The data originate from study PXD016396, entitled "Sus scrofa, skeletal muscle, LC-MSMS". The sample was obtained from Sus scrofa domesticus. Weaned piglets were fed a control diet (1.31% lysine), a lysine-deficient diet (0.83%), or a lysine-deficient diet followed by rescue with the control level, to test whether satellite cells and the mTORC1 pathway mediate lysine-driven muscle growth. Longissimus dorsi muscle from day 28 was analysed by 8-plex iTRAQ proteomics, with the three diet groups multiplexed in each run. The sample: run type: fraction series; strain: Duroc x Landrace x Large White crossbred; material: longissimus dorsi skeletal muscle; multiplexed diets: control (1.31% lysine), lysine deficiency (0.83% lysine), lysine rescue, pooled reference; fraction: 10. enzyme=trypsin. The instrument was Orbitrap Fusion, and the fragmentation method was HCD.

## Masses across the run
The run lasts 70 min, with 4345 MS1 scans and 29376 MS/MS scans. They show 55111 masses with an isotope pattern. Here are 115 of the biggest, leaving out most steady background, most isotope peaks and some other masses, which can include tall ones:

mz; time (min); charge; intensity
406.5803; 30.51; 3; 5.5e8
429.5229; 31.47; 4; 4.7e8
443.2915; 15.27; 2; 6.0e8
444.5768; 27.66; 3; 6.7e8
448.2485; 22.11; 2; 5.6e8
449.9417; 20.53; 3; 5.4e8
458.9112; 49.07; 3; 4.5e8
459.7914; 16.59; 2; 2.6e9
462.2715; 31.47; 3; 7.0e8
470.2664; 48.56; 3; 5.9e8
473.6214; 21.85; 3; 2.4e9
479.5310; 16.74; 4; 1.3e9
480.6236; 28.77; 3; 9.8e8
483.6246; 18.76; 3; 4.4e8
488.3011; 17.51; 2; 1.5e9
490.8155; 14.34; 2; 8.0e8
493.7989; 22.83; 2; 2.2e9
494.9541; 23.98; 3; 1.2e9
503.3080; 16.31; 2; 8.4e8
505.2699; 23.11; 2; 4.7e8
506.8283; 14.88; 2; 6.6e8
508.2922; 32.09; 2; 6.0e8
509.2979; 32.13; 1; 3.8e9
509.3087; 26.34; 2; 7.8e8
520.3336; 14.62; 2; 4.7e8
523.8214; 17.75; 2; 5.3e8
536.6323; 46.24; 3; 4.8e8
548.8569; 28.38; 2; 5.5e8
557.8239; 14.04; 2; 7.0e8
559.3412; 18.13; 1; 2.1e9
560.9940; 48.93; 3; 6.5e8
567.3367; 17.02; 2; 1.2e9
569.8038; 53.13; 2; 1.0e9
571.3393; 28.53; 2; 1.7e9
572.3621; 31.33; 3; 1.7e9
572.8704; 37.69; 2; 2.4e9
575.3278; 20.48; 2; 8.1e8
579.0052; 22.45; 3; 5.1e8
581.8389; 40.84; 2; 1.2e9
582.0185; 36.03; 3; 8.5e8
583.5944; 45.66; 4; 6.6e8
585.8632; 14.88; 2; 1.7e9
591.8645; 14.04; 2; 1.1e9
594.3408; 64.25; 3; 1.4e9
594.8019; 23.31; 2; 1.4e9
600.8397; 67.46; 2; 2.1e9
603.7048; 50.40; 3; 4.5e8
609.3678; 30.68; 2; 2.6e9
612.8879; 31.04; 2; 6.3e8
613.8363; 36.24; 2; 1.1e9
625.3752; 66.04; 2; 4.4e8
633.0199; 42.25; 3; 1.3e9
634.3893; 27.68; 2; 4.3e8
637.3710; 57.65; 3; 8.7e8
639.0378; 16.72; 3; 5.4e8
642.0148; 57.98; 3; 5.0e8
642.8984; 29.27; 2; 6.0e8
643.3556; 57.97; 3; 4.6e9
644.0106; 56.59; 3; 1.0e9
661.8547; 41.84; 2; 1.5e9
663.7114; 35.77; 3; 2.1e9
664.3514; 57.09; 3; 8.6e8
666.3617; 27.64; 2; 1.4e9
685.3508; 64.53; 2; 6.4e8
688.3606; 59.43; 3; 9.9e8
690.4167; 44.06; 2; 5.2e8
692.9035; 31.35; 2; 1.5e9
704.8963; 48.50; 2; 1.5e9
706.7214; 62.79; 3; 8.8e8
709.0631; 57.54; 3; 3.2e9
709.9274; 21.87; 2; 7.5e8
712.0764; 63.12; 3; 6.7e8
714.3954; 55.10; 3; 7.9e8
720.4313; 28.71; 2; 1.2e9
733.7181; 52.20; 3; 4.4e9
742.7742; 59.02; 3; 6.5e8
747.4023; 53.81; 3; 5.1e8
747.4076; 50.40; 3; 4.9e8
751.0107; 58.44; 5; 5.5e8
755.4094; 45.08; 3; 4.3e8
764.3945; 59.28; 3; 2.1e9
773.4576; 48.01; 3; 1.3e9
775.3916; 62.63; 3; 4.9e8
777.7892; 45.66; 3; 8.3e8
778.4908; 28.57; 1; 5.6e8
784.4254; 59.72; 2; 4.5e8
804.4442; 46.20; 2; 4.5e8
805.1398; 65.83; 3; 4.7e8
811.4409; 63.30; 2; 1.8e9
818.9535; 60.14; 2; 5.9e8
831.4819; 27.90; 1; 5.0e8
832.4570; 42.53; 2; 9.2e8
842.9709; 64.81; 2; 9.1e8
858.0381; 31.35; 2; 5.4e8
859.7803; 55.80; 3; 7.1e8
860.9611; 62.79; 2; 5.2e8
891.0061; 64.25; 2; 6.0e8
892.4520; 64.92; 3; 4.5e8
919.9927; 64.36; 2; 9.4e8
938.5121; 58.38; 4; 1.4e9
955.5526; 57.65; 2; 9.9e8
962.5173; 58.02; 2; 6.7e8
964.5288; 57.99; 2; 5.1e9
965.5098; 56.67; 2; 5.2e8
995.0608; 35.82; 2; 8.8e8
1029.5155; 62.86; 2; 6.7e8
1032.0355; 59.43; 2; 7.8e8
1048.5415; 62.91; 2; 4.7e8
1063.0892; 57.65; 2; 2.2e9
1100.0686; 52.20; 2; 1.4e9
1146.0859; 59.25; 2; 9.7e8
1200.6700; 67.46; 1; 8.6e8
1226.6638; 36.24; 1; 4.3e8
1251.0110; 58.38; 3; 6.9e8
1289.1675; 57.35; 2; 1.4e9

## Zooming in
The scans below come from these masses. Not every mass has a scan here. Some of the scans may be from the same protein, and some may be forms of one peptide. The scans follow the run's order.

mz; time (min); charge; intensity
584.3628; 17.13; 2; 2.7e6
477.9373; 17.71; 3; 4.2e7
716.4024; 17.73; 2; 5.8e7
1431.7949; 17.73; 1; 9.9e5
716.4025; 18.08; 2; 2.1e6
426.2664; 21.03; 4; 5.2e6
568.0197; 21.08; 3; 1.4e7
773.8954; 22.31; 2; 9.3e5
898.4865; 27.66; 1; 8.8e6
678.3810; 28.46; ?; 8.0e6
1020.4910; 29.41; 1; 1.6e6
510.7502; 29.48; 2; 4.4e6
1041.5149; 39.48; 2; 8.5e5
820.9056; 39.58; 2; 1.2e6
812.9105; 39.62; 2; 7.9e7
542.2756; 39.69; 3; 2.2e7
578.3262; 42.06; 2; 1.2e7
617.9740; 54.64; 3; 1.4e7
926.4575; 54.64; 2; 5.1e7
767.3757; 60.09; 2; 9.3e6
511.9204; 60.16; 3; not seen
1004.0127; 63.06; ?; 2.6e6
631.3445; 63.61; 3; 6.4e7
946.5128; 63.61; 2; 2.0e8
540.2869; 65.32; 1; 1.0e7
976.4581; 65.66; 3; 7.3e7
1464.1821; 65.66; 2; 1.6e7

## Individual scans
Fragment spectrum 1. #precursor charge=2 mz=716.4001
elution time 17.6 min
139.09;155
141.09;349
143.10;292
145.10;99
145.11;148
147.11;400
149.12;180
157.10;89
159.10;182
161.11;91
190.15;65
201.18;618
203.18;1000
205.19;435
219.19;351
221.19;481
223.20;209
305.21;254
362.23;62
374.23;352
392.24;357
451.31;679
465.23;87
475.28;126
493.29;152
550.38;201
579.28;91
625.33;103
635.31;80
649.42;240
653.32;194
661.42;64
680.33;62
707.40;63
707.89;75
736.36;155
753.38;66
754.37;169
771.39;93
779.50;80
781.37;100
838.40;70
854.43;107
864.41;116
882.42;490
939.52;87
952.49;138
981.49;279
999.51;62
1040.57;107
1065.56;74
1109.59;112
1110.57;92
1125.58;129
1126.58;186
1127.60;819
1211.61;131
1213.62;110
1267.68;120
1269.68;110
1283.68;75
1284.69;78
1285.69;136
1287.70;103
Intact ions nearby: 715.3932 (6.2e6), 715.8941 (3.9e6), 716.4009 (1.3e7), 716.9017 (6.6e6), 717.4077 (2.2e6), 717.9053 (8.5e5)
Top candidate: (+304.21)-STC(+57.02)TQVK(+304.21) - confident
Protein: Titin (A0A480SN35)
Ion assignments: 392.24 (b1) | 451.31 (y1) | 475.28 (b2-H2O) | 493.29 (b2) | 550.38 (y2) | 625.33 (a3) | 635.31 (b3-H2O) | 653.32 (b3) | 661.42 (y3-NH3) | 707.40 (p-H2O++) | 707.89 (p-NH3++) | 736.36 (b4-H2O) | 754.37 (b4) | 779.50 (y4) | 854.43 (a5) | 864.41 (b5-H2O) | 882.42 (b5) | 939.52 (y5) | 981.49 (b6) | 1040.57 (y6)

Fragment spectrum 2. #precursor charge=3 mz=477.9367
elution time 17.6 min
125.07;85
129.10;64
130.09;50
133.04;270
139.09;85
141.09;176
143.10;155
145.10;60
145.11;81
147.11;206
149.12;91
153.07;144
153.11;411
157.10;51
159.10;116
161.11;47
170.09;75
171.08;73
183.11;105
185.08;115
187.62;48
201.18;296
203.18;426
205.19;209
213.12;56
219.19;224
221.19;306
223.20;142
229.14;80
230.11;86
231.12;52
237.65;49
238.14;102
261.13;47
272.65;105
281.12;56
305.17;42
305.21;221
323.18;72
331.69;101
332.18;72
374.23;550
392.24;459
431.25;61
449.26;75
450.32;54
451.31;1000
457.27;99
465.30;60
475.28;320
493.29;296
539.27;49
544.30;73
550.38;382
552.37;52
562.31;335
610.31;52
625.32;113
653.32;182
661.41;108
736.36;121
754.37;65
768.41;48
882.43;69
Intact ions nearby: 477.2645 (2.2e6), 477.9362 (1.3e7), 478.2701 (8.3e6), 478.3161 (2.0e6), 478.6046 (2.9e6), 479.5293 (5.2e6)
Same neutral mass as scan 1, in a different charge state and at about the same time. Recurring here: that scan's b1, b2, b3, b4, b5, y1 and y2.
Top candidate: (+304.21)-STC(+57.02)TQVK(+304.21) - confident
Protein: Titin (A0A480SN35)
Ion assignments: 133.04 (imm(C(cam))) | 392.24 (b1) | 451.31 (y1) | 465.30 (a2) | 475.28 (b2-H2O) | 493.29 (b2) | 550.38 (y2) | 625.32 (a3) | 653.32 (b3) | 661.41 (y3-NH3) | 736.36 (b4-H2O) | 754.37 (b4) | 882.43 (b5)

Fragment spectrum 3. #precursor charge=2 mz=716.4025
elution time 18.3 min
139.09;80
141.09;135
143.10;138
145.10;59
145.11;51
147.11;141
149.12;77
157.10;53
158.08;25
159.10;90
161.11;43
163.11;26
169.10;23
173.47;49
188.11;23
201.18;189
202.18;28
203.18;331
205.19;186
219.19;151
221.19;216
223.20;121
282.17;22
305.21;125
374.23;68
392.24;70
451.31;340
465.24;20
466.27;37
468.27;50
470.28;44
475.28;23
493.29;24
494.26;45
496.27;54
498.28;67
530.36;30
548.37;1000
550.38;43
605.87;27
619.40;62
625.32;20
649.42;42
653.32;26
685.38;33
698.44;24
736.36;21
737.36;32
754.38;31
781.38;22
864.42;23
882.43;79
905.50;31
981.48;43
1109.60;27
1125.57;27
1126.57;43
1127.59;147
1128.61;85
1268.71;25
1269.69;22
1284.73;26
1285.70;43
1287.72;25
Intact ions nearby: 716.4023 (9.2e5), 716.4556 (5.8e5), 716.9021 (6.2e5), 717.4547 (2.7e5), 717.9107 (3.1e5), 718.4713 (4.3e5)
Same neutral mass as scan 2, in a different charge state. Shared peaks include scan 2's b1, b2, b3, b4, b5, y1 and y2.
Top candidate: (+304.21)-STC(+57.02)TQVK(+304.21) - probable
Protein: Titin (A0A480SN35)
Ion assignments: 392.24 (b1) | 451.31 (y1) | 475.28 (b2-H2O) | 493.29 (b2) | 550.38 (y2) | 625.32 (a3) | 653.32 (b3) | 736.36 (b4-H2O) | 754.38 (b4) | 864.42 (b5-H2O) | 882.43 (b5) | 981.48 (b6)

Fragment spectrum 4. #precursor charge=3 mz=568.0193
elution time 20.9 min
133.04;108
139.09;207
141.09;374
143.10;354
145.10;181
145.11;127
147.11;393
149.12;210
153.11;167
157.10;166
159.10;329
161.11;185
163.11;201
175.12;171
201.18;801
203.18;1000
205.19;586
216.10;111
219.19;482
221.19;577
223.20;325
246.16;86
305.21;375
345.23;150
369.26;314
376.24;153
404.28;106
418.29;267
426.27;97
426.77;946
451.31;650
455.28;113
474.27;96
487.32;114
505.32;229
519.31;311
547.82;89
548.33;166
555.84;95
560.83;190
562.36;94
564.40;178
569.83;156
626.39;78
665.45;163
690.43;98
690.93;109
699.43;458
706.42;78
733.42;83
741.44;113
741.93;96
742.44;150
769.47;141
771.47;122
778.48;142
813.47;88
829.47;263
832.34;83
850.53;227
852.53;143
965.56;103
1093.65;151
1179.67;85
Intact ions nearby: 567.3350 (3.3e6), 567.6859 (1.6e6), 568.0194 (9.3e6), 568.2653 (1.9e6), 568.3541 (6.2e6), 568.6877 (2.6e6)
Top candidate: (+304.21)-K(+304.21)DGQTLK(+304.21) - confident
Protein: Titin (A0A480SN35)
Ion assignments: 369.26 (b1++) | 426.77 (b2++) | 451.31 (y1) | 455.28 (b3++) | 474.27 (y6-H2O++) | 519.31 (b4++) | 560.83 (b5-H2O++) | 562.36 (p-NH3+++) | 564.40 (y2) | 569.83 (b5++) | 626.39 (b6++) | 665.45 (y3) | 850.53 (y5) | 852.53 (b2) | 965.56 (y6)

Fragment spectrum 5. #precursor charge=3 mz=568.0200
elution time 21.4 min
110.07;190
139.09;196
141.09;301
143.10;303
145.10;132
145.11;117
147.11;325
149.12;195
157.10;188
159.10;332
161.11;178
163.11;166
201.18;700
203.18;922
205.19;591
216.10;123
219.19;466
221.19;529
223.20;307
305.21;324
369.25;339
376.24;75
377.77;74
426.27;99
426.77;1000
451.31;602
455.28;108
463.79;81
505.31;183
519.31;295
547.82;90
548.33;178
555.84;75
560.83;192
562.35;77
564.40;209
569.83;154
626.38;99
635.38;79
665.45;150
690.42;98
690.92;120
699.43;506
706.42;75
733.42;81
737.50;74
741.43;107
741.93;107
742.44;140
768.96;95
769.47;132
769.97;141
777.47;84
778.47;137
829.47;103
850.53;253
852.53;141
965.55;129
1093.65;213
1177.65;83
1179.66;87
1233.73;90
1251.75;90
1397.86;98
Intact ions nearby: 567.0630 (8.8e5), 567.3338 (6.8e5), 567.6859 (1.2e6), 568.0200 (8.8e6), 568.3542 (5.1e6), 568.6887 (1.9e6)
Same precursor as scan 4 and at about the same time. Recurring here: that scan's b4++, b5++, b6++, y1, y2, y3, y5 and y6.
Top candidate: (+304.21)-K(+304.21)DGQTLK(+304.21) - confident
Protein: Titin (A0A480SN35)
Ion assignments: 369.25 (b1++) | 426.77 (b2++) | 451.31 (y1) | 455.28 (b3++) | 519.31 (b4++) | 560.83 (b5-H2O++) | 562.35 (p-NH3+++) | 564.40 (y2) | 569.83 (b5++) | 626.38 (b6++) | 665.45 (y3) | 737.50 (b1) | 850.53 (y5) | 852.53 (b2) | 965.55 (y6) | 1233.73 (b6-H2O) | 1251.75 (b6)

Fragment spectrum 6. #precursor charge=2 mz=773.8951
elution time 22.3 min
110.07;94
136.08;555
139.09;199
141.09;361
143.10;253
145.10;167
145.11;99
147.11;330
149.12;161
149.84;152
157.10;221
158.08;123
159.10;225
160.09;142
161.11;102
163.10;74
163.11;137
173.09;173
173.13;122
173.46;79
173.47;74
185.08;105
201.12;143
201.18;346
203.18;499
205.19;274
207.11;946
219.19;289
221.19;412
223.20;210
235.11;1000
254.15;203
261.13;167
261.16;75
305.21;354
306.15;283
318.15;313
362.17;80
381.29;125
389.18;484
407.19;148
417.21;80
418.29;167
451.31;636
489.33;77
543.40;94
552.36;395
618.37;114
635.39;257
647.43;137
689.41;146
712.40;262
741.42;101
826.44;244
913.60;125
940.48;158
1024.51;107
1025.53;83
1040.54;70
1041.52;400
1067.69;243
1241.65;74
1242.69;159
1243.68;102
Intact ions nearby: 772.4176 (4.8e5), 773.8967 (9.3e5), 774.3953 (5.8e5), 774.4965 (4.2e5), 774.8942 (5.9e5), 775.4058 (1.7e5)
Top candidate: AYATVTNNC(+57.02)TK(+304.21) - confident
Protein: Titin (A0A480SN35)
Ion assignments: 136.08 (imm(Y)) | 207.11 (a2) | 235.11 (b2) | 306.15 (b3) | 389.18 (b4-H2O) | 407.19 (b4) | 451.31 (y1) | 552.36 (y2) | 712.40 (y3) | 826.44 (y4) | 940.48 (y5) | 1024.51 (y6-NH3) | 1041.52 (y6) | 1241.65 (y8)

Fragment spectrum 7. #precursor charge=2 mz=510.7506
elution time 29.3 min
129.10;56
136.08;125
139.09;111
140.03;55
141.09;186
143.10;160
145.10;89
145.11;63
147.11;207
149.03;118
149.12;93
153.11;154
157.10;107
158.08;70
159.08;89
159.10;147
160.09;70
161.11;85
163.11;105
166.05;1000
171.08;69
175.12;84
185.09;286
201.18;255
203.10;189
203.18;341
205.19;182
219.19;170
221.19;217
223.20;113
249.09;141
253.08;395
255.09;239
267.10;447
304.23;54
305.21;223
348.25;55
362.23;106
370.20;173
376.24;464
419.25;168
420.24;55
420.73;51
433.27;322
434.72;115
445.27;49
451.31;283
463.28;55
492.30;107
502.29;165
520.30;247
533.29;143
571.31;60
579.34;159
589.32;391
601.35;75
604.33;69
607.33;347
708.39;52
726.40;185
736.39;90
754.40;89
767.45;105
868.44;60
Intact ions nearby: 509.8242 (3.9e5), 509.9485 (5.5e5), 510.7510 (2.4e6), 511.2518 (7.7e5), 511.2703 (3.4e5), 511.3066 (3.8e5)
Top candidate: (+304.21)-AGSSFTM(+15.99) - confident
Protein: Titin (A0A480SN35)
Ion assignments: 166.05 (y1) | 203.10 (y2-CH4SO) | 249.09 (y2-H2O) | 267.10 (y2) | 348.25 (a1) | 376.24 (b1) | 433.27 (b2) | 492.30 (a3) | 502.29 (b3-H2O) | 520.30 (b3) | 579.34 (a4) | 589.32 (b4-H2O) | 607.33 (b4) | 726.40 (a5) | 736.39 (b5-H2O) | 754.40 (b5)

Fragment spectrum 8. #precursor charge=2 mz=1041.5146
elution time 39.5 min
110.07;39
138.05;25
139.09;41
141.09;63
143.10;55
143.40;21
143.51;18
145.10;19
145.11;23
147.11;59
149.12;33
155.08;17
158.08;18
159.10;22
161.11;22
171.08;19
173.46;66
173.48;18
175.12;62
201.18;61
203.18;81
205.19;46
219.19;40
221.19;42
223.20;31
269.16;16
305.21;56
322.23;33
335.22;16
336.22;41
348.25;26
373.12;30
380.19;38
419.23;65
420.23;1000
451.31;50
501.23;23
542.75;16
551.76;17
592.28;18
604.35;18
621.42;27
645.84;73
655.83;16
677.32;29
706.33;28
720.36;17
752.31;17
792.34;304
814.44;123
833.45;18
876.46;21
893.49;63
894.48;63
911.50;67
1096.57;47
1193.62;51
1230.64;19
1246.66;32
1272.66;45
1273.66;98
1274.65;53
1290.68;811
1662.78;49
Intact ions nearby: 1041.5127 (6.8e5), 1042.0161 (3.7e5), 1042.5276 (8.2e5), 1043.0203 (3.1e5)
Top candidate: (+304.21)-DPC(+57.02)DPPGQPE(-18.01)VTNITR - possible; (+304.21)-DPC(+57.02)DPPGQPEVT(-18.01)NITR - unlikely; (+304.21)-DPC(+57.02)DPPGQPEVTNIT(-18.01)R - unlikely
Protein: Titin (A0A480SN35)
Ion assignments, taking the likeliest candidate: 155.08 (internal-PG) | 175.12 (y1) | 373.12 (internal-PC(+57.02)D) | 380.19 (internal-PPGQ) | 420.23 (b1) | 604.35 (y5) | 645.84 (y12++) | 677.32 (b3) | 792.34 (b4) | 814.44 (y7) | 893.49 (y8-H2O) | 894.48 (y8-NH3) | 911.50 (y8) | 1096.57 (y10) | 1193.62 (y11) | 1272.66 (y12-H2O) | 1273.66 (y12-NH3) | 1290.68 (y12) | 1662.78 (y15)

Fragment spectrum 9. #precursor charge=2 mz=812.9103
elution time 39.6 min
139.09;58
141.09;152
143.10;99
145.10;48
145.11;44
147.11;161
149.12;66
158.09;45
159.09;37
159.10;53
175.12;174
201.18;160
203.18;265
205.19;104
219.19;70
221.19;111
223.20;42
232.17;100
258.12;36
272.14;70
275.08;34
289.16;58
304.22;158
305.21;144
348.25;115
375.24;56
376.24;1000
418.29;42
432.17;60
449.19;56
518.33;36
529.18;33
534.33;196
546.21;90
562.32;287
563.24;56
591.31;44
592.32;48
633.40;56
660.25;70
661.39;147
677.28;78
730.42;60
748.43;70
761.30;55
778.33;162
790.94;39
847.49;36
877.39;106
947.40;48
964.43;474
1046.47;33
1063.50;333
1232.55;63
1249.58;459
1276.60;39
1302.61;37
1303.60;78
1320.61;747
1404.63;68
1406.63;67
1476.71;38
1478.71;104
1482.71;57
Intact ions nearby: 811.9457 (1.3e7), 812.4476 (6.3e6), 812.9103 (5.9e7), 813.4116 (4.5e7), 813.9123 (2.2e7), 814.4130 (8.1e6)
Top candidate: (+304.21)-AWVSVTNNC(+57.02)NR - confident
Protein: Titin (A0A480SN35)
Ion assignments: 158.09 (y1-NH3) | 159.09 (imm(W)) | 175.12 (y1) | 272.14 (y2-NH3) | 275.08 (internal-NC(+57.02)) | 289.16 (y2) | 432.17 (y3-NH3) | 449.19 (y3) | 534.33 (a2) | 546.21 (y4-NH3) | 562.32 (b2) | 563.24 (y4) | 633.40 (a3) | 660.25 (y5-NH3) | 661.39 (b3) | 677.28 (y5) | 730.42 (b4-H2O) | 748.43 (b4) | 761.30 (y6-NH3) | 778.33 (y6) | 847.49 (b5) | 877.39 (y7) | 947.40 (y8-NH3) | 964.43 (y8) | 1046.47 (y9-NH3) | 1063.50 (y9) | 1232.55 (y10-NH3) | 1249.58 (y10)

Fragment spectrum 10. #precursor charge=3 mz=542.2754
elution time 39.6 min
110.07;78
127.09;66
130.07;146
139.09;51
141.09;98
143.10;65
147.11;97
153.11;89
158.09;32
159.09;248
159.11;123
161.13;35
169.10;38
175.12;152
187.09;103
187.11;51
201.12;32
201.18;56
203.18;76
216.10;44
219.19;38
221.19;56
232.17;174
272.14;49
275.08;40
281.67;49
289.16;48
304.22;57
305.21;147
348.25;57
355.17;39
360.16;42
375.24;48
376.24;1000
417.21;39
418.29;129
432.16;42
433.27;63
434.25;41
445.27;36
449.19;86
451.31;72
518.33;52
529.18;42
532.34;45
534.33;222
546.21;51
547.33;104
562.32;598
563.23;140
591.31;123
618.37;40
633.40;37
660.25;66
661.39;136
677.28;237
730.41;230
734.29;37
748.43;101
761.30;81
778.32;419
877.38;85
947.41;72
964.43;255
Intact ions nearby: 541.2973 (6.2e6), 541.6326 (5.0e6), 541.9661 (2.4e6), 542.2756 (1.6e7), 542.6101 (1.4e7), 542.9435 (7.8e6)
The same neutral mass as scan 9, at another charge and at about the same time. Shared peaks include that scan's y1, y2, y3, y4, y5, y6, y7 and y8.
Top candidate: (+304.21)-AWVSVTNNC(+57.02)NR - confident
Protein: Titin (A0A480SN35)
Ion assignments: 158.09 (y1-NH3) | 159.09 (imm(W)) | 159.11 (internal-VS-CO) | 169.10 (internal-VS-H2O) | 175.12 (y1) | 187.11 (internal-VS) | 201.12 (internal-VT) | 216.10 (internal-TN) | 272.14 (y2-NH3) | 275.08 (internal-NC(+57.02)) | 289.16 (y2) | 348.25 (a1) | 376.24 (b1) | 432.16 (y3-NH3) | 449.19 (y3) | 534.33 (a2) | 546.21 (y4-NH3) | 562.32 (b2) | 563.23 (y4) | 633.40 (a3) | 660.25 (y5-NH3) | 661.39 (b3) | 677.28 (y5) | 730.41 (b4-H2O) | 748.43 (b4) | 761.30 (y6-NH3) | 778.32 (y6) | 877.38 (y7) | 947.41 (y8-NH3) | 964.43 (y8)

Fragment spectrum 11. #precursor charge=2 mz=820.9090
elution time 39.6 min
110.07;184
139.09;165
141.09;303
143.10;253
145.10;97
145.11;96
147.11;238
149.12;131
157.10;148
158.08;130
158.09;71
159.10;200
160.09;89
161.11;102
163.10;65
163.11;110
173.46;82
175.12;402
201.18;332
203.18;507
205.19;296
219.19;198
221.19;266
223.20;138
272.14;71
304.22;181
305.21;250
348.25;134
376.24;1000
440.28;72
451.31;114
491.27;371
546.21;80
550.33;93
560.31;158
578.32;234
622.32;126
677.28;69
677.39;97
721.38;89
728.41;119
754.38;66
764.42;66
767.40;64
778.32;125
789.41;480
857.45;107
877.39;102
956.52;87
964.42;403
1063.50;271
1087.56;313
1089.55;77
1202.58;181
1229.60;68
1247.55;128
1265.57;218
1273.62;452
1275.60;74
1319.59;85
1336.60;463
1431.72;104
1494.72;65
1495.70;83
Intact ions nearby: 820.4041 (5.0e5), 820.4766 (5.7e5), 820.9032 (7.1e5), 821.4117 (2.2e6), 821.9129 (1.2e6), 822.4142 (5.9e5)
Relative to scan 9, the neutral mass is about 16.00 Da heavier. The peaks in common include that scan's y1, y5, y6, y7, y8 and y9. Moved by the same mass: scan 9's b2 to 578.32, b3 to 677.39, b4 to 764.42, y10 to 1265.57.
Top candidate: (+304.21)-AW(+15.99)VSVTNNC(+57.02)NR - probable
Protein: Titin (A0A480SN35)
Ion assignments: 158.09 (y1-NH3) | 175.12 (y1) | 272.14 (y2-NH3) | 348.25 (a1) | 376.24 (b1) | 546.21 (y4-NH3) | 550.33 (a2) | 560.31 (b2-H2O) | 578.32 (b2) | 677.28 (y5) | 677.39 (b3) | 764.42 (b4) | 778.32 (y6) | 877.39 (y7) | 964.42 (y8) | 1063.50 (y9) | 1247.55 (y10-H2O) | 1265.57 (y10)

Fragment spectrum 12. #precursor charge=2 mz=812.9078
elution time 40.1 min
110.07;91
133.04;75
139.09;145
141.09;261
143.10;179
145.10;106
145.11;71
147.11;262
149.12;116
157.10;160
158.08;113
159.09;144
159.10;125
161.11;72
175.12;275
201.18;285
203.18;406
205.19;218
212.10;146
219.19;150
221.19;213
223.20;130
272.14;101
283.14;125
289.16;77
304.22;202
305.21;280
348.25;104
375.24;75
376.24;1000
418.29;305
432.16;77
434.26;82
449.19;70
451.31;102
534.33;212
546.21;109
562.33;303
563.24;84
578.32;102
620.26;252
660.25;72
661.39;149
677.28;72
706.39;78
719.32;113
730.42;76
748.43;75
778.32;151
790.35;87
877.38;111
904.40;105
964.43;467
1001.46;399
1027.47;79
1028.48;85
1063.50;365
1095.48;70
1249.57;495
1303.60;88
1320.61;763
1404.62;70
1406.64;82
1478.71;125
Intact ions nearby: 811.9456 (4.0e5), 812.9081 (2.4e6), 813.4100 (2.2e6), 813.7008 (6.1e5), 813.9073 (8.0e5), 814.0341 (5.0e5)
Same neutral mass as scan 10, in a different charge state. The peaks in common include scan 10's y1, y2, y3, y4, y5, y6, y7 and y8.
Top candidate: (+304.21)-AWVSVTNNC(+57.02)NR - confident
Protein: Titin (A0A480SN35)
Ion assignments: 133.04 (imm(C(cam))) | 159.09 (imm(W)) | 175.12 (y1) | 272.14 (y2-NH3) | 289.16 (y2) | 348.25 (a1) | 376.24 (b1) | 432.16 (y3-NH3) | 449.19 (y3) | 534.33 (a2) | 546.21 (y4-NH3) | 562.33 (b2) | 563.24 (y4) | 660.25 (y5-NH3) | 661.39 (b3) | 677.28 (y5) | 730.42 (b4-H2O) | 748.43 (b4) | 778.32 (y6) | 877.38 (y7) | 964.43 (y8) | 1063.50 (y9) | 1249.57 (y10)

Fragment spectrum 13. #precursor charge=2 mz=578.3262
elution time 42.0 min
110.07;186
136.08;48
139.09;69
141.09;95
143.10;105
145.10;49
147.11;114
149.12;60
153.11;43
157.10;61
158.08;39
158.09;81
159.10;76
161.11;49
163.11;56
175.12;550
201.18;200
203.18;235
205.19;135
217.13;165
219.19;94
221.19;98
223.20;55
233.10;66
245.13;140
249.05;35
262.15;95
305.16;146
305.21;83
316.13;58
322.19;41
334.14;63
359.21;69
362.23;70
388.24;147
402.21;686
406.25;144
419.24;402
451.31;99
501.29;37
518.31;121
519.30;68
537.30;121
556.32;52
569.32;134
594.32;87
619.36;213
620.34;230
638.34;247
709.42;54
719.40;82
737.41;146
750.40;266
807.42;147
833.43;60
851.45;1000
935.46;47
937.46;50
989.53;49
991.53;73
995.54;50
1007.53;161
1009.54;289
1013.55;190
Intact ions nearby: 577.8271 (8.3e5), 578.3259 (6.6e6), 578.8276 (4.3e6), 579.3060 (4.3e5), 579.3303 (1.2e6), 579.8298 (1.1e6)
Top candidate: (+304.21)-TMTVPFR - confident
Protein: Titin (A0A480SN35)
Ion assignments: 158.09 (y1-NH3) | 175.12 (y1) | 217.13 (internal-PF-CO) | 233.10 (internal-MT) | 245.13 (internal-PF) | 305.16 (y2-NH3) | 322.19 (y2) | 402.21 (y3-NH3) | 406.25 (b1) | 419.24 (y3) | 501.29 (y4-NH3) | 518.31 (y4) | 537.30 (b2) | 569.32 (p-H2O++) | 619.36 (y5) | 620.34 (b3-H2O) | 638.34 (b3) | 709.42 (a4) | 719.40 (b4-H2O) | 737.41 (b4) | 750.40 (y6)

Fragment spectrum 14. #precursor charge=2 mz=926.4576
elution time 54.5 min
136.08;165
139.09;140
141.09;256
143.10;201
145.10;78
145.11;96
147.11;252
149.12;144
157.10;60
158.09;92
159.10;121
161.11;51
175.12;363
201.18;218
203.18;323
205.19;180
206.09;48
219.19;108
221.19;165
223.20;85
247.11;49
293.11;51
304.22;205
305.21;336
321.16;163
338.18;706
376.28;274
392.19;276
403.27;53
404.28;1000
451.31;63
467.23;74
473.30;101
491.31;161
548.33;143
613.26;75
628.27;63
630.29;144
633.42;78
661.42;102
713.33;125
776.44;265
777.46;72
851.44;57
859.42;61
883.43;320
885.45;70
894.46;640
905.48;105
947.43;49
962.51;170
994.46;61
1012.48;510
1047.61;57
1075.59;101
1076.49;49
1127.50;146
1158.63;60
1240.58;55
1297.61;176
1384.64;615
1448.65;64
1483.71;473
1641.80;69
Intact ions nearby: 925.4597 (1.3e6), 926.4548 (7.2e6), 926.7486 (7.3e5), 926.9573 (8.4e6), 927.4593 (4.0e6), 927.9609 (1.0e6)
Top candidate: (+304.21)-VSGLDEGLM(+15.99)YEYR - confident
Protein: Titin (A0A480SN35)
Ion assignments: 136.08 (imm(Y)) | 158.09 (y1-NH3) | 175.12 (y1) | 321.16 (y2-NH3) | 338.18 (y2) | 376.28 (a1) | 404.28 (b1) | 467.23 (y3) | 473.30 (b2-H2O) | 491.31 (b2) | 548.33 (b3) | 613.26 (y4-NH3) | 630.29 (y4) | 633.42 (a4) | 661.42 (b4) | 713.33 (y5-CH4SO) | 776.44 (b5) | 883.43 (y7-CH4SO) | 894.46 (p-CH4SO++) | 905.48 (b6) | 947.43 (y7) | 962.51 (b7) | 1012.48 (y8-CH4SO) | 1075.59 (b8) | 1076.49 (y8) | 1127.50 (y9-CH4SO) | 1158.63 (b9-CH4SO) | 1240.58 (y10-CH4SO) | 1297.61 (y11-CH4SO) | 1384.64 (y12-CH4SO) | 1448.65 (y12)

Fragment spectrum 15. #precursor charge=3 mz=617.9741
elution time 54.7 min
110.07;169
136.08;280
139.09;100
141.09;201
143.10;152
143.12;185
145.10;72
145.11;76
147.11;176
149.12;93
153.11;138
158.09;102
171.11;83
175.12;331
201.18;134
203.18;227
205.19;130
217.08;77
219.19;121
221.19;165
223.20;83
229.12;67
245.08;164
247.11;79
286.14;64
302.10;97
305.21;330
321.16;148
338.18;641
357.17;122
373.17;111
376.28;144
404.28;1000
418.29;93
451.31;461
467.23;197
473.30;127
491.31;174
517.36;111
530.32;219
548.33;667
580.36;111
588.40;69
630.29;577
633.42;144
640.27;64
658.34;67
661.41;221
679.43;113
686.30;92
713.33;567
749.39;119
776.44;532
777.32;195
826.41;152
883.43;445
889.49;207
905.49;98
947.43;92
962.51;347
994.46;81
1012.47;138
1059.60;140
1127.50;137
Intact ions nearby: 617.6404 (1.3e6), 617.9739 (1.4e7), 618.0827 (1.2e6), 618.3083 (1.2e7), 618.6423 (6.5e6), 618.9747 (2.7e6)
The same neutral mass as scan 14, at another charge and at about the same time. The peaks in common include that scan's b5, b6, b7, y1, y2, y3, y4 and y7.
Top candidate: (+304.21)-VSGLDEGLM(+15.99)YEYR - confident
Protein: Titin (A0A480SN35)
Ion assignments: 136.08 (imm(Y)) | 143.12 (internal-GL-CO) | 158.09 (y1-NH3) | 171.11 (internal-GL) | 175.12 (y1) | 217.08 (internal-DE-CO) | 229.12 (internal-LD) | 245.08 (internal-DE) | 286.14 (internal-GLD) | 302.10 (internal-DEG) | 321.16 (y2-NH3) | 338.18 (y2) | 373.17 (internal-SGLD) | 376.28 (a1) | 404.28 (b1) | 467.23 (y3) | 473.30 (b2-H2O) | 491.31 (b2) | 530.32 (b3-H2O) | 548.33 (b3) | 630.29 (y4) | 633.42 (a4) | 661.41 (b4) | 713.33 (y5-CH4SO) | 776.44 (b5) | 777.32 (y5) | 826.41 (y6-CH4SO) | 883.43 (y7-CH4SO) | 905.49 (b6) | 947.43 (y7) | 962.51 (b7) | 1012.47 (y8-CH4SO) | 1127.50 (y9-CH4SO)

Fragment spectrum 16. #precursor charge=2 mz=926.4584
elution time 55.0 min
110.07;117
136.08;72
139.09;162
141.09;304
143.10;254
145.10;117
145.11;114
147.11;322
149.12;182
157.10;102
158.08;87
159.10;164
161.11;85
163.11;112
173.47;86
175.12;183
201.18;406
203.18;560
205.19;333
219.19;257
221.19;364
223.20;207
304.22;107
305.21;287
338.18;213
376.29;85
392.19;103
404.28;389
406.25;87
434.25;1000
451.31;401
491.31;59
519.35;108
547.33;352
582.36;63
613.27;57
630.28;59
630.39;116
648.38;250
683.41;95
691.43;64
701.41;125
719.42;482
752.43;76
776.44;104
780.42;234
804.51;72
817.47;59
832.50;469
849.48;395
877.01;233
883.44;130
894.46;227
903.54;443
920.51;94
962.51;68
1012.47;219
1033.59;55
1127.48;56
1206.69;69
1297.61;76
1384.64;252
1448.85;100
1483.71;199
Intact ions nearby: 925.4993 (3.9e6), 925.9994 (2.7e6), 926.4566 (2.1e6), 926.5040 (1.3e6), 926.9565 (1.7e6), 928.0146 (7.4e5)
The same precursor as scan 14. Shared peaks include scan 14's b1, b2, b5, b7, y1, y2 and y4.
Top candidate: (+304.21)-VSGLDEGLM(+15.99)YEYR - probable
Protein: Titin (A0A480SN35)
Ion assignments: 136.08 (imm(Y)) | 175.12 (y1) | 338.18 (y2) | 376.29 (a1) | 404.28 (b1) | 491.31 (b2) | 630.28 (y4) | 776.44 (b5) | 894.46 (p-CH4SO++) | 962.51 (b7) | 1012.47 (y8-CH4SO) | 1297.61 (y11-CH4SO) | 1384.64 (y12-CH4SO)

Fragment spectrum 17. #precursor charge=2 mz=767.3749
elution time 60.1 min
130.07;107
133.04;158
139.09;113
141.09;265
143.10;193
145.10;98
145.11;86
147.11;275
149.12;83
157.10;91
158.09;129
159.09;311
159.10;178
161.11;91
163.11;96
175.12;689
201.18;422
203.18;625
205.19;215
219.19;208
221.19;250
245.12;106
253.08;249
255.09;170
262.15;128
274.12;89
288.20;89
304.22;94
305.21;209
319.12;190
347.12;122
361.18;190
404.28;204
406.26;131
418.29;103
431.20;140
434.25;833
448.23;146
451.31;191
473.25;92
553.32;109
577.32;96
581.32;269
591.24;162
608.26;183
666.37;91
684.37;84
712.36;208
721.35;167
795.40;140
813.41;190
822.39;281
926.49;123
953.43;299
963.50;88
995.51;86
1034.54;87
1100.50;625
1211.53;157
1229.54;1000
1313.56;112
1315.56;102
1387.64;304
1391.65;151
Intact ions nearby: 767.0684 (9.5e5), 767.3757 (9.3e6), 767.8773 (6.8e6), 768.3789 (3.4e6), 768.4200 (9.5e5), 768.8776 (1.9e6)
Top candidate: (+304.21)-EFMTLC(+57.02)WSR - confident
Protein: Titin (A0A480SN35)
Ion assignments: 133.04 (imm(C(cam))) | 158.09 (y1-NH3) | 159.09 (imm(W)) | 175.12 (y1) | 245.12 (y2-NH3) | 262.15 (y2) | 274.12 (internal-LC(+57.02)) | 319.12 (internal-C(+57.02)W-CO) | 347.12 (internal-C(+57.02)W) | 406.26 (a1) | 431.20 (y3-NH3) | 434.25 (b1) | 448.23 (y3) | 553.32 (a2) | 581.32 (b2) | 591.24 (y4-NH3) | 608.26 (y4) | 684.37 (a3) | 712.36 (b3) | 721.35 (y5) | 795.40 (b4-H2O) | 813.41 (b4) | 822.39 (y6) | 926.49 (b5) | 953.43 (y7) | 1100.50 (y8)

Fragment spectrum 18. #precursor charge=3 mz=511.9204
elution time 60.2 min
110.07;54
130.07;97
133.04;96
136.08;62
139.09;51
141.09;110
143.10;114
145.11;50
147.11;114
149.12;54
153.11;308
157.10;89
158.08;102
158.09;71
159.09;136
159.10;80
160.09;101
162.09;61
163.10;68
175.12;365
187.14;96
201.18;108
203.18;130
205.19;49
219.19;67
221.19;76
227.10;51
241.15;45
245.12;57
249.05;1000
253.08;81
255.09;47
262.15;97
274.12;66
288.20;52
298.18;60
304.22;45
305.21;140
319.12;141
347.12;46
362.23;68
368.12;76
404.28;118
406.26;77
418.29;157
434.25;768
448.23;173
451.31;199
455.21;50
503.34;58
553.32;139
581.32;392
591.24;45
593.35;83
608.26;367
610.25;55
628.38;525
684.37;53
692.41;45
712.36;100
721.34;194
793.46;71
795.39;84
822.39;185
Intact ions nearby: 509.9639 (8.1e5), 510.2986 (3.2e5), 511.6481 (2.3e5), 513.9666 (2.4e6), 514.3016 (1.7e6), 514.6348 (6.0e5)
Same neutral mass as scan 17, in a different charge state and at about the same time. Recurring here: scan 17's b2, b3, y1, y2, y3, y4, y5 and y6.
Top candidate: (+304.21)-EFMTLC(+57.02)WSR - confident
Protein: Titin (A0A480SN35)
Ion assignments: 133.04 (imm(C(cam))) | 158.09 (y1-NH3) | 159.09 (imm(W)) | 175.12 (y1) | 245.12 (y2-NH3) | 262.15 (y2) | 406.26 (a1) | 434.25 (b1) | 448.23 (y3) | 553.32 (a2) | 581.32 (b2) | 591.24 (y4-NH3) | 608.26 (y4) | 684.37 (a3) | 712.36 (b3) | 721.34 (y5) | 795.39 (b4-H2O) | 822.39 (y6)

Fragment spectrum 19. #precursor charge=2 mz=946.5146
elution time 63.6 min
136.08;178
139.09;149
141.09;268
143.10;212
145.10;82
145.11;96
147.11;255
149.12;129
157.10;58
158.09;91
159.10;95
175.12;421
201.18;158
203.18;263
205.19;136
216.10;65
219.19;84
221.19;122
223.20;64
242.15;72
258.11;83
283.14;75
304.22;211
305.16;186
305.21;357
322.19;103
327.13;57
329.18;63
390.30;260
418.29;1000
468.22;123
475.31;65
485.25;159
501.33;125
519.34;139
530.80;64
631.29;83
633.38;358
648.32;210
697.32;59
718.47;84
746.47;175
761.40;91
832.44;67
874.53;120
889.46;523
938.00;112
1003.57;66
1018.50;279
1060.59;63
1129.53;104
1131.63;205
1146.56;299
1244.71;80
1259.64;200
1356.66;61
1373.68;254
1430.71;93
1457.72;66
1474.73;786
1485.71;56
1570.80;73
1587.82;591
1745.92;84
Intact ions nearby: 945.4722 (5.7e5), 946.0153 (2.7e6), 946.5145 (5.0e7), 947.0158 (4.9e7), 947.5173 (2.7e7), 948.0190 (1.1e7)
Top candidate: (+304.21)-ITNLQEGAIYYFR - confident
Protein: Titin (A0A480SN35)
Ion assignments: 136.08 (imm(Y)) | 158.09 (y1-NH3) | 175.12 (y1) | 216.10 (internal-TN) | 242.15 (internal-LQ) | 258.11 (internal-QE) | 305.16 (y2-NH3) | 322.19 (y2) | 327.13 (internal-YY) | 329.18 (internal-TNL) | 390.30 (a1) | 418.29 (b1) | 468.22 (y3-NH3) | 485.25 (y3) | 501.33 (b2-H2O) | 519.34 (b2) | 631.29 (y4-NH3) | 633.38 (b3) | 648.32 (y4) | 718.47 (a4) | 746.47 (b4) | 761.40 (y5) | 832.44 (y6) | 874.53 (b5) | 889.46 (y7) | 938.00 (p-NH3++) | 1003.57 (b6) | 1018.50 (y8) | 1060.59 (b7) | 1129.53 (y9-NH3) | 1131.63 (b8) | 1146.56 (y9) | 1244.71 (b9) | 1259.64 (y10) | 1356.66 (y11-NH3) | 1373.68 (y11) | 1457.72 (y12-NH3) | 1474.73 (y12)

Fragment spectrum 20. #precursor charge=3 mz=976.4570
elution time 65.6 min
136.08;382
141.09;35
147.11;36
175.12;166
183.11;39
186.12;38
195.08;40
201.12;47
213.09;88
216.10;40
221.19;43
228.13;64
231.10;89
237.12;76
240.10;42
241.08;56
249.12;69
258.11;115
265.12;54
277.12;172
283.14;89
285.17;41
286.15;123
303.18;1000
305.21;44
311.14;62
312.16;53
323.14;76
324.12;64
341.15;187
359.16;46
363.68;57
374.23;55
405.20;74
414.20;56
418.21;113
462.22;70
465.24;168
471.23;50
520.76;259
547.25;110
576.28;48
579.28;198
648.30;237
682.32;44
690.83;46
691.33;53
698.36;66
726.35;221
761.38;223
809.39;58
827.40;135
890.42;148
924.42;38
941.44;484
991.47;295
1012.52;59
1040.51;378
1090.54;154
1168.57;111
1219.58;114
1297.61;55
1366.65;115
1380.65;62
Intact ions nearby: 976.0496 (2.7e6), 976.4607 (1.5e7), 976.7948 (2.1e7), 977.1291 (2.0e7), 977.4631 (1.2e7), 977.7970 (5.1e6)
Top candidate: (+304.21)-C(+57.02)NFTNVQETYFEVTELTEDQR - confident
Protein: Titin (A0A480SN35)
Ion assignments: 136.08 (imm(Y)) | 175.12 (y1) | 183.11 (internal-VT-H2O) | 201.12 (internal-VT) | 213.09 (internal-ET-H2O) | 216.10 (internal-TN) | 228.13 (internal-VQ) | 231.10 (internal-ET) | 237.12 (internal-TY-CO) | 240.10 (internal-QE-H2O) | 249.12 (internal-FT) | 258.11 (internal-QE) | 265.12 (internal-TY) | 277.12 (internal-FE) | 283.14 (internal-YF-CO) | 285.17 (y2-H2O) | 286.15 (y2-NH3) | 303.18 (y2) | 305.21 (tag ion) | 311.14 (internal-YF) | 341.15 (internal-QET-H2O) | 359.16 (internal-QET) | 418.21 (y3) | 465.24 (b1) | 547.25 (y4) | 579.28 (b2) | 648.30 (y5) | 698.36 (a3) | 726.35 (b3) | 761.38 (y6) | 809.39 (b4-H2O) | 827.40 (b4) | 890.42 (y7) | 924.42 (b5-NH3) | 941.44 (b5) | 991.47 (y8) | 1012.52 (a6) | 1040.51 (b6) | 1090.54 (y9) | 1168.57 (b7) | 1219.58 (y10) | 1297.61 (b8) | 1366.65 (y11) | 1380.65 (b9-H2O)

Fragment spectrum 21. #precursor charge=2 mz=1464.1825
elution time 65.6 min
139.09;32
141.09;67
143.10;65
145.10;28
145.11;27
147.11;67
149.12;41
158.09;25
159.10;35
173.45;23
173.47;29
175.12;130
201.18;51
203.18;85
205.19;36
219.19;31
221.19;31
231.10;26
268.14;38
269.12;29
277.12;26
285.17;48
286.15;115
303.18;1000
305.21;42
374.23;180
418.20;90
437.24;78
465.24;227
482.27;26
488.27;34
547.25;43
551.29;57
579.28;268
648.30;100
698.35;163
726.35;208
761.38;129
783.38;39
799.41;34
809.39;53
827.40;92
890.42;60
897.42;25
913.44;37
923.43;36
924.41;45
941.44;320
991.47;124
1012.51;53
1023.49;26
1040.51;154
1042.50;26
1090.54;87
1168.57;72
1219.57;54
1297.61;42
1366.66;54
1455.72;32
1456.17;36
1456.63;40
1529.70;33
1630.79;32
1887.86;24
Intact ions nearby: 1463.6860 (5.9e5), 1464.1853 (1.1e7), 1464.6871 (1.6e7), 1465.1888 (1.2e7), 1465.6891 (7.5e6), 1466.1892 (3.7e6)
Same neutral mass as scan 20, at another charge and at about the same time. The peaks in common include scan 20's y4, y5, y6, y7, y8, y9, y10 and y11.
Top candidate: (+304.21)-C(+57.02)NFTNVQETYFEVTELTEDQR - confident
Protein: Titin (A0A480SN35)
Ion assignments: 158.09 (y1-NH3) | 175.12 (y1) | 231.10 (internal-ET) | 277.12 (internal-FE) | 285.17 (y2-H2O) | 286.15 (y2-NH3) | 303.18 (y2) | 305.21 (tag ion) | 418.20 (y3) | 437.24 (a1) | 465.24 (b1) | 547.25 (y4) | 551.29 (a2) | 579.28 (b2) | 648.30 (y5) | 698.35 (a3) | 726.35 (b3) | 761.38 (y6) | 799.41 (a4) | 809.39 (b4-H2O) | 827.40 (b4) | 890.42 (y7) | 913.44 (a5) | 923.43 (b5-H2O) | 924.41 (b5-NH3) | 941.44 (b5) | 991.47 (y8) | 1012.51 (a6) | 1023.49 (b6-NH3) | 1040.51 (b6) | 1090.54 (y9) | 1168.57 (b7) | 1219.57 (y10) | 1297.61 (b8) | 1366.66 (y11) | 1529.70 (y12) | 1630.79 (y13) | 1887.86 (y15)

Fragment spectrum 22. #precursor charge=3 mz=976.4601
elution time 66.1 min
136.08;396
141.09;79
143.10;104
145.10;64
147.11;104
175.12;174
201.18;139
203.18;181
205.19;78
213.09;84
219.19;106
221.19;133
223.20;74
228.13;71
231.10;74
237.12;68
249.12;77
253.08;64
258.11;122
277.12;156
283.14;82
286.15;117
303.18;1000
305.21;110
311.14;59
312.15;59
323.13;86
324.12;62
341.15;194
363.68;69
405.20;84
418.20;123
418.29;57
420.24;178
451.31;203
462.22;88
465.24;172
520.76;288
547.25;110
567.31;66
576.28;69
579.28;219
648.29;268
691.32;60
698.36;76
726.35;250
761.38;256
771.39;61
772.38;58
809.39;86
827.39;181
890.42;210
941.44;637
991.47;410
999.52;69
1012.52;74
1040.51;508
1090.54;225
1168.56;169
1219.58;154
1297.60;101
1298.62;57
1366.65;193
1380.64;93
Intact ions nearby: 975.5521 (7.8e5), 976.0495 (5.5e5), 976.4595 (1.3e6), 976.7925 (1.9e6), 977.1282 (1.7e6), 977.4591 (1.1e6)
The same neutral mass as scan 21, in a different charge state and at about the same time. The peaks in common include that scan's y4, y5, y6, y7, y8, y9, y10 and y11.
Top candidate: (+304.21)-C(+57.02)NFTNVQETYFEVTELTEDQR - confident
Protein: Titin (A0A480SN35)
Ion assignments: 136.08 (imm(Y)) | 175.12 (y1) | 213.09 (internal-ET-H2O) | 228.13 (internal-VQ) | 231.10 (internal-ET) | 249.12 (internal-FT) | 258.11 (internal-QE) | 277.12 (internal-FE) | 283.14 (internal-YF-CO) | 286.15 (y2-NH3) | 303.18 (y2) | 311.14 (internal-YF) | 418.20 (y3) | 465.24 (b1) | 547.25 (y4) | 579.28 (b2) | 648.29 (y5) | 698.36 (a3) | 726.35 (b3) | 761.38 (y6) | 809.39 (b4-H2O) | 827.39 (b4) | 890.42 (y7) | 941.44 (b5) | 991.47 (y8) | 1012.52 (a6) | 1040.51 (b6) | 1090.54 (y9) | 1168.56 (b7) | 1219.58 (y10) | 1297.60 (b8) | 1366.65 (y11) | 1380.64 (b9-H2O)

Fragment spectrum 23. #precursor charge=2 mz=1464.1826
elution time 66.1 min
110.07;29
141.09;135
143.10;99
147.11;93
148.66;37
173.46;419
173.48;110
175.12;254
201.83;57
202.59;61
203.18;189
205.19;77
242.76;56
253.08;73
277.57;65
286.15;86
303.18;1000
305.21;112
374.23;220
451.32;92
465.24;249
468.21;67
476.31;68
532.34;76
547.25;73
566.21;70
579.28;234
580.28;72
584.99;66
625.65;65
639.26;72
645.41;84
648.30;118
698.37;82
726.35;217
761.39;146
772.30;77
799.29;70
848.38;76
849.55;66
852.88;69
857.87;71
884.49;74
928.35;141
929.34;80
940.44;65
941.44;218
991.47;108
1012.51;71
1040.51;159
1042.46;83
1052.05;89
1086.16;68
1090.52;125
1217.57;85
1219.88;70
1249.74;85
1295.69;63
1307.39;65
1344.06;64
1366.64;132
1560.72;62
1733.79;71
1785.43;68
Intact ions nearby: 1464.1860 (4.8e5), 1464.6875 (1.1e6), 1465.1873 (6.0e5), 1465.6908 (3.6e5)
The same precursor as scan 21 and at about the same time. Shared peaks include that scan's y1, y2, y4, y5, y6, y8, y9 and y11.
Top candidate: (+304.21)-C(+57.02)NFTNVQETYFEVTELTEDQR - confident
Protein: Titin (A0A480SN35)
Ion assignments: 175.12 (y1) | 286.15 (y2-NH3) | 303.18 (y2) | 465.24 (b1) | 547.25 (y4) | 579.28 (b2) | 648.30 (y5) | 698.37 (a3) | 726.35 (b3) | 761.39 (y6) | 941.44 (b5) | 991.47 (y8) | 1012.51 (a6) | 1040.51 (b6) | 1042.46 (y17-NH3++) | 1090.52 (y9) | 1366.64 (y11)

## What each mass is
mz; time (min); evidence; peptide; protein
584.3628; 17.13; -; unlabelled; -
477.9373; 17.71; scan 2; (+304.21)-STC(+57.02)TQVK(+304.21); Titin (A0A480SN35)
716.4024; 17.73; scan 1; (+304.21)-STC(+57.02)TQVK(+304.21); Titin (A0A480SN35)
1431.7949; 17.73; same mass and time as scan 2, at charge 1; (+304.21)-STC(+57.02)TQVK(+304.21); Titin (A0A480SN35)
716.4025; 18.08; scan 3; (+304.21)-STC(+57.02)TQVK(+304.21); Titin (A0A480SN35)
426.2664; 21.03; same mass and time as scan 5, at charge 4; (+304.21)-K(+304.21)DGQTLK(+304.21); Titin (A0A480SN35)
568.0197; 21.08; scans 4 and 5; (+304.21)-K(+304.21)DGQTLK(+304.21); Titin (A0A480SN35)
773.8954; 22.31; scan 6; AYATVTNNC(+57.02)TK(+304.21); Titin (A0A480SN35)
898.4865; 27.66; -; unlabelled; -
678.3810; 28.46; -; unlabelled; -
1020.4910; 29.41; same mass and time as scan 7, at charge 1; (+304.21)-AGSSFTM(+15.99); Titin (A0A480SN35)
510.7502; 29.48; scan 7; (+304.21)-AGSSFTM(+15.99); Titin (A0A480SN35)
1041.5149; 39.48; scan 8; (+304.21)-DPC(+57.02)DPPGQPE(-18.01)VTNITR (site uncertain); Titin (A0A480SN35)
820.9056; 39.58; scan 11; (+304.21)-AW(+15.99)VSVTNNC(+57.02)NR; Titin (A0A480SN35)
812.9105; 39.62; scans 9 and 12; (+304.21)-AWVSVTNNC(+57.02)NR; Titin (A0A480SN35)
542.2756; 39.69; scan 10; (+304.21)-AWVSVTNNC(+57.02)NR; Titin (A0A480SN35)
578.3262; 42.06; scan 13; (+304.21)-TMTVPFR; Titin (A0A480SN35)
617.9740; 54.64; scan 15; (+304.21)-VSGLDEGLM(+15.99)YEYR; Titin (A0A480SN35)
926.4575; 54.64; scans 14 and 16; (+304.21)-VSGLDEGLM(+15.99)YEYR; Titin (A0A480SN35)
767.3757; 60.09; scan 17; (+304.21)-EFMTLC(+57.02)WSR; Titin (A0A480SN35)
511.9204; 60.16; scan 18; (+304.21)-EFMTLC(+57.02)WSR; Titin (A0A480SN35)
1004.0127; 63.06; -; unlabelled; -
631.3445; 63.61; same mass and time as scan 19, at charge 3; (+304.21)-ITNLQEGAIYYFR; Titin (A0A480SN35)
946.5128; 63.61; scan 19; (+304.21)-ITNLQEGAIYYFR; Titin (A0A480SN35)
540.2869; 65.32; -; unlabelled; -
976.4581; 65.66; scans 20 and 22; (+304.21)-C(+57.02)NFTNVQETYFEVTELTEDQR; Titin (A0A480SN35)
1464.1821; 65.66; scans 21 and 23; (+304.21)-C(+57.02)NFTNVQETYFEVTELTEDQR; Titin (A0A480SN35)

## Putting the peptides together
- Scans 1, 2, 3, 4, 5, 6, 7, 8, 9, 10, 11, 12, 13, 14, 15, 16, 17, 18, 19, 20, 21, 22 and 23: 11 peptides of Titin (A0A480SN35). These scans cover residues 20019-20029, 20118-20124, 20205-20211, 20423-20435, 20458-20473, 20509-20529, 20772-20780, 20975-20986, 21098-21108 and 21113-21125 of its 28113 residues.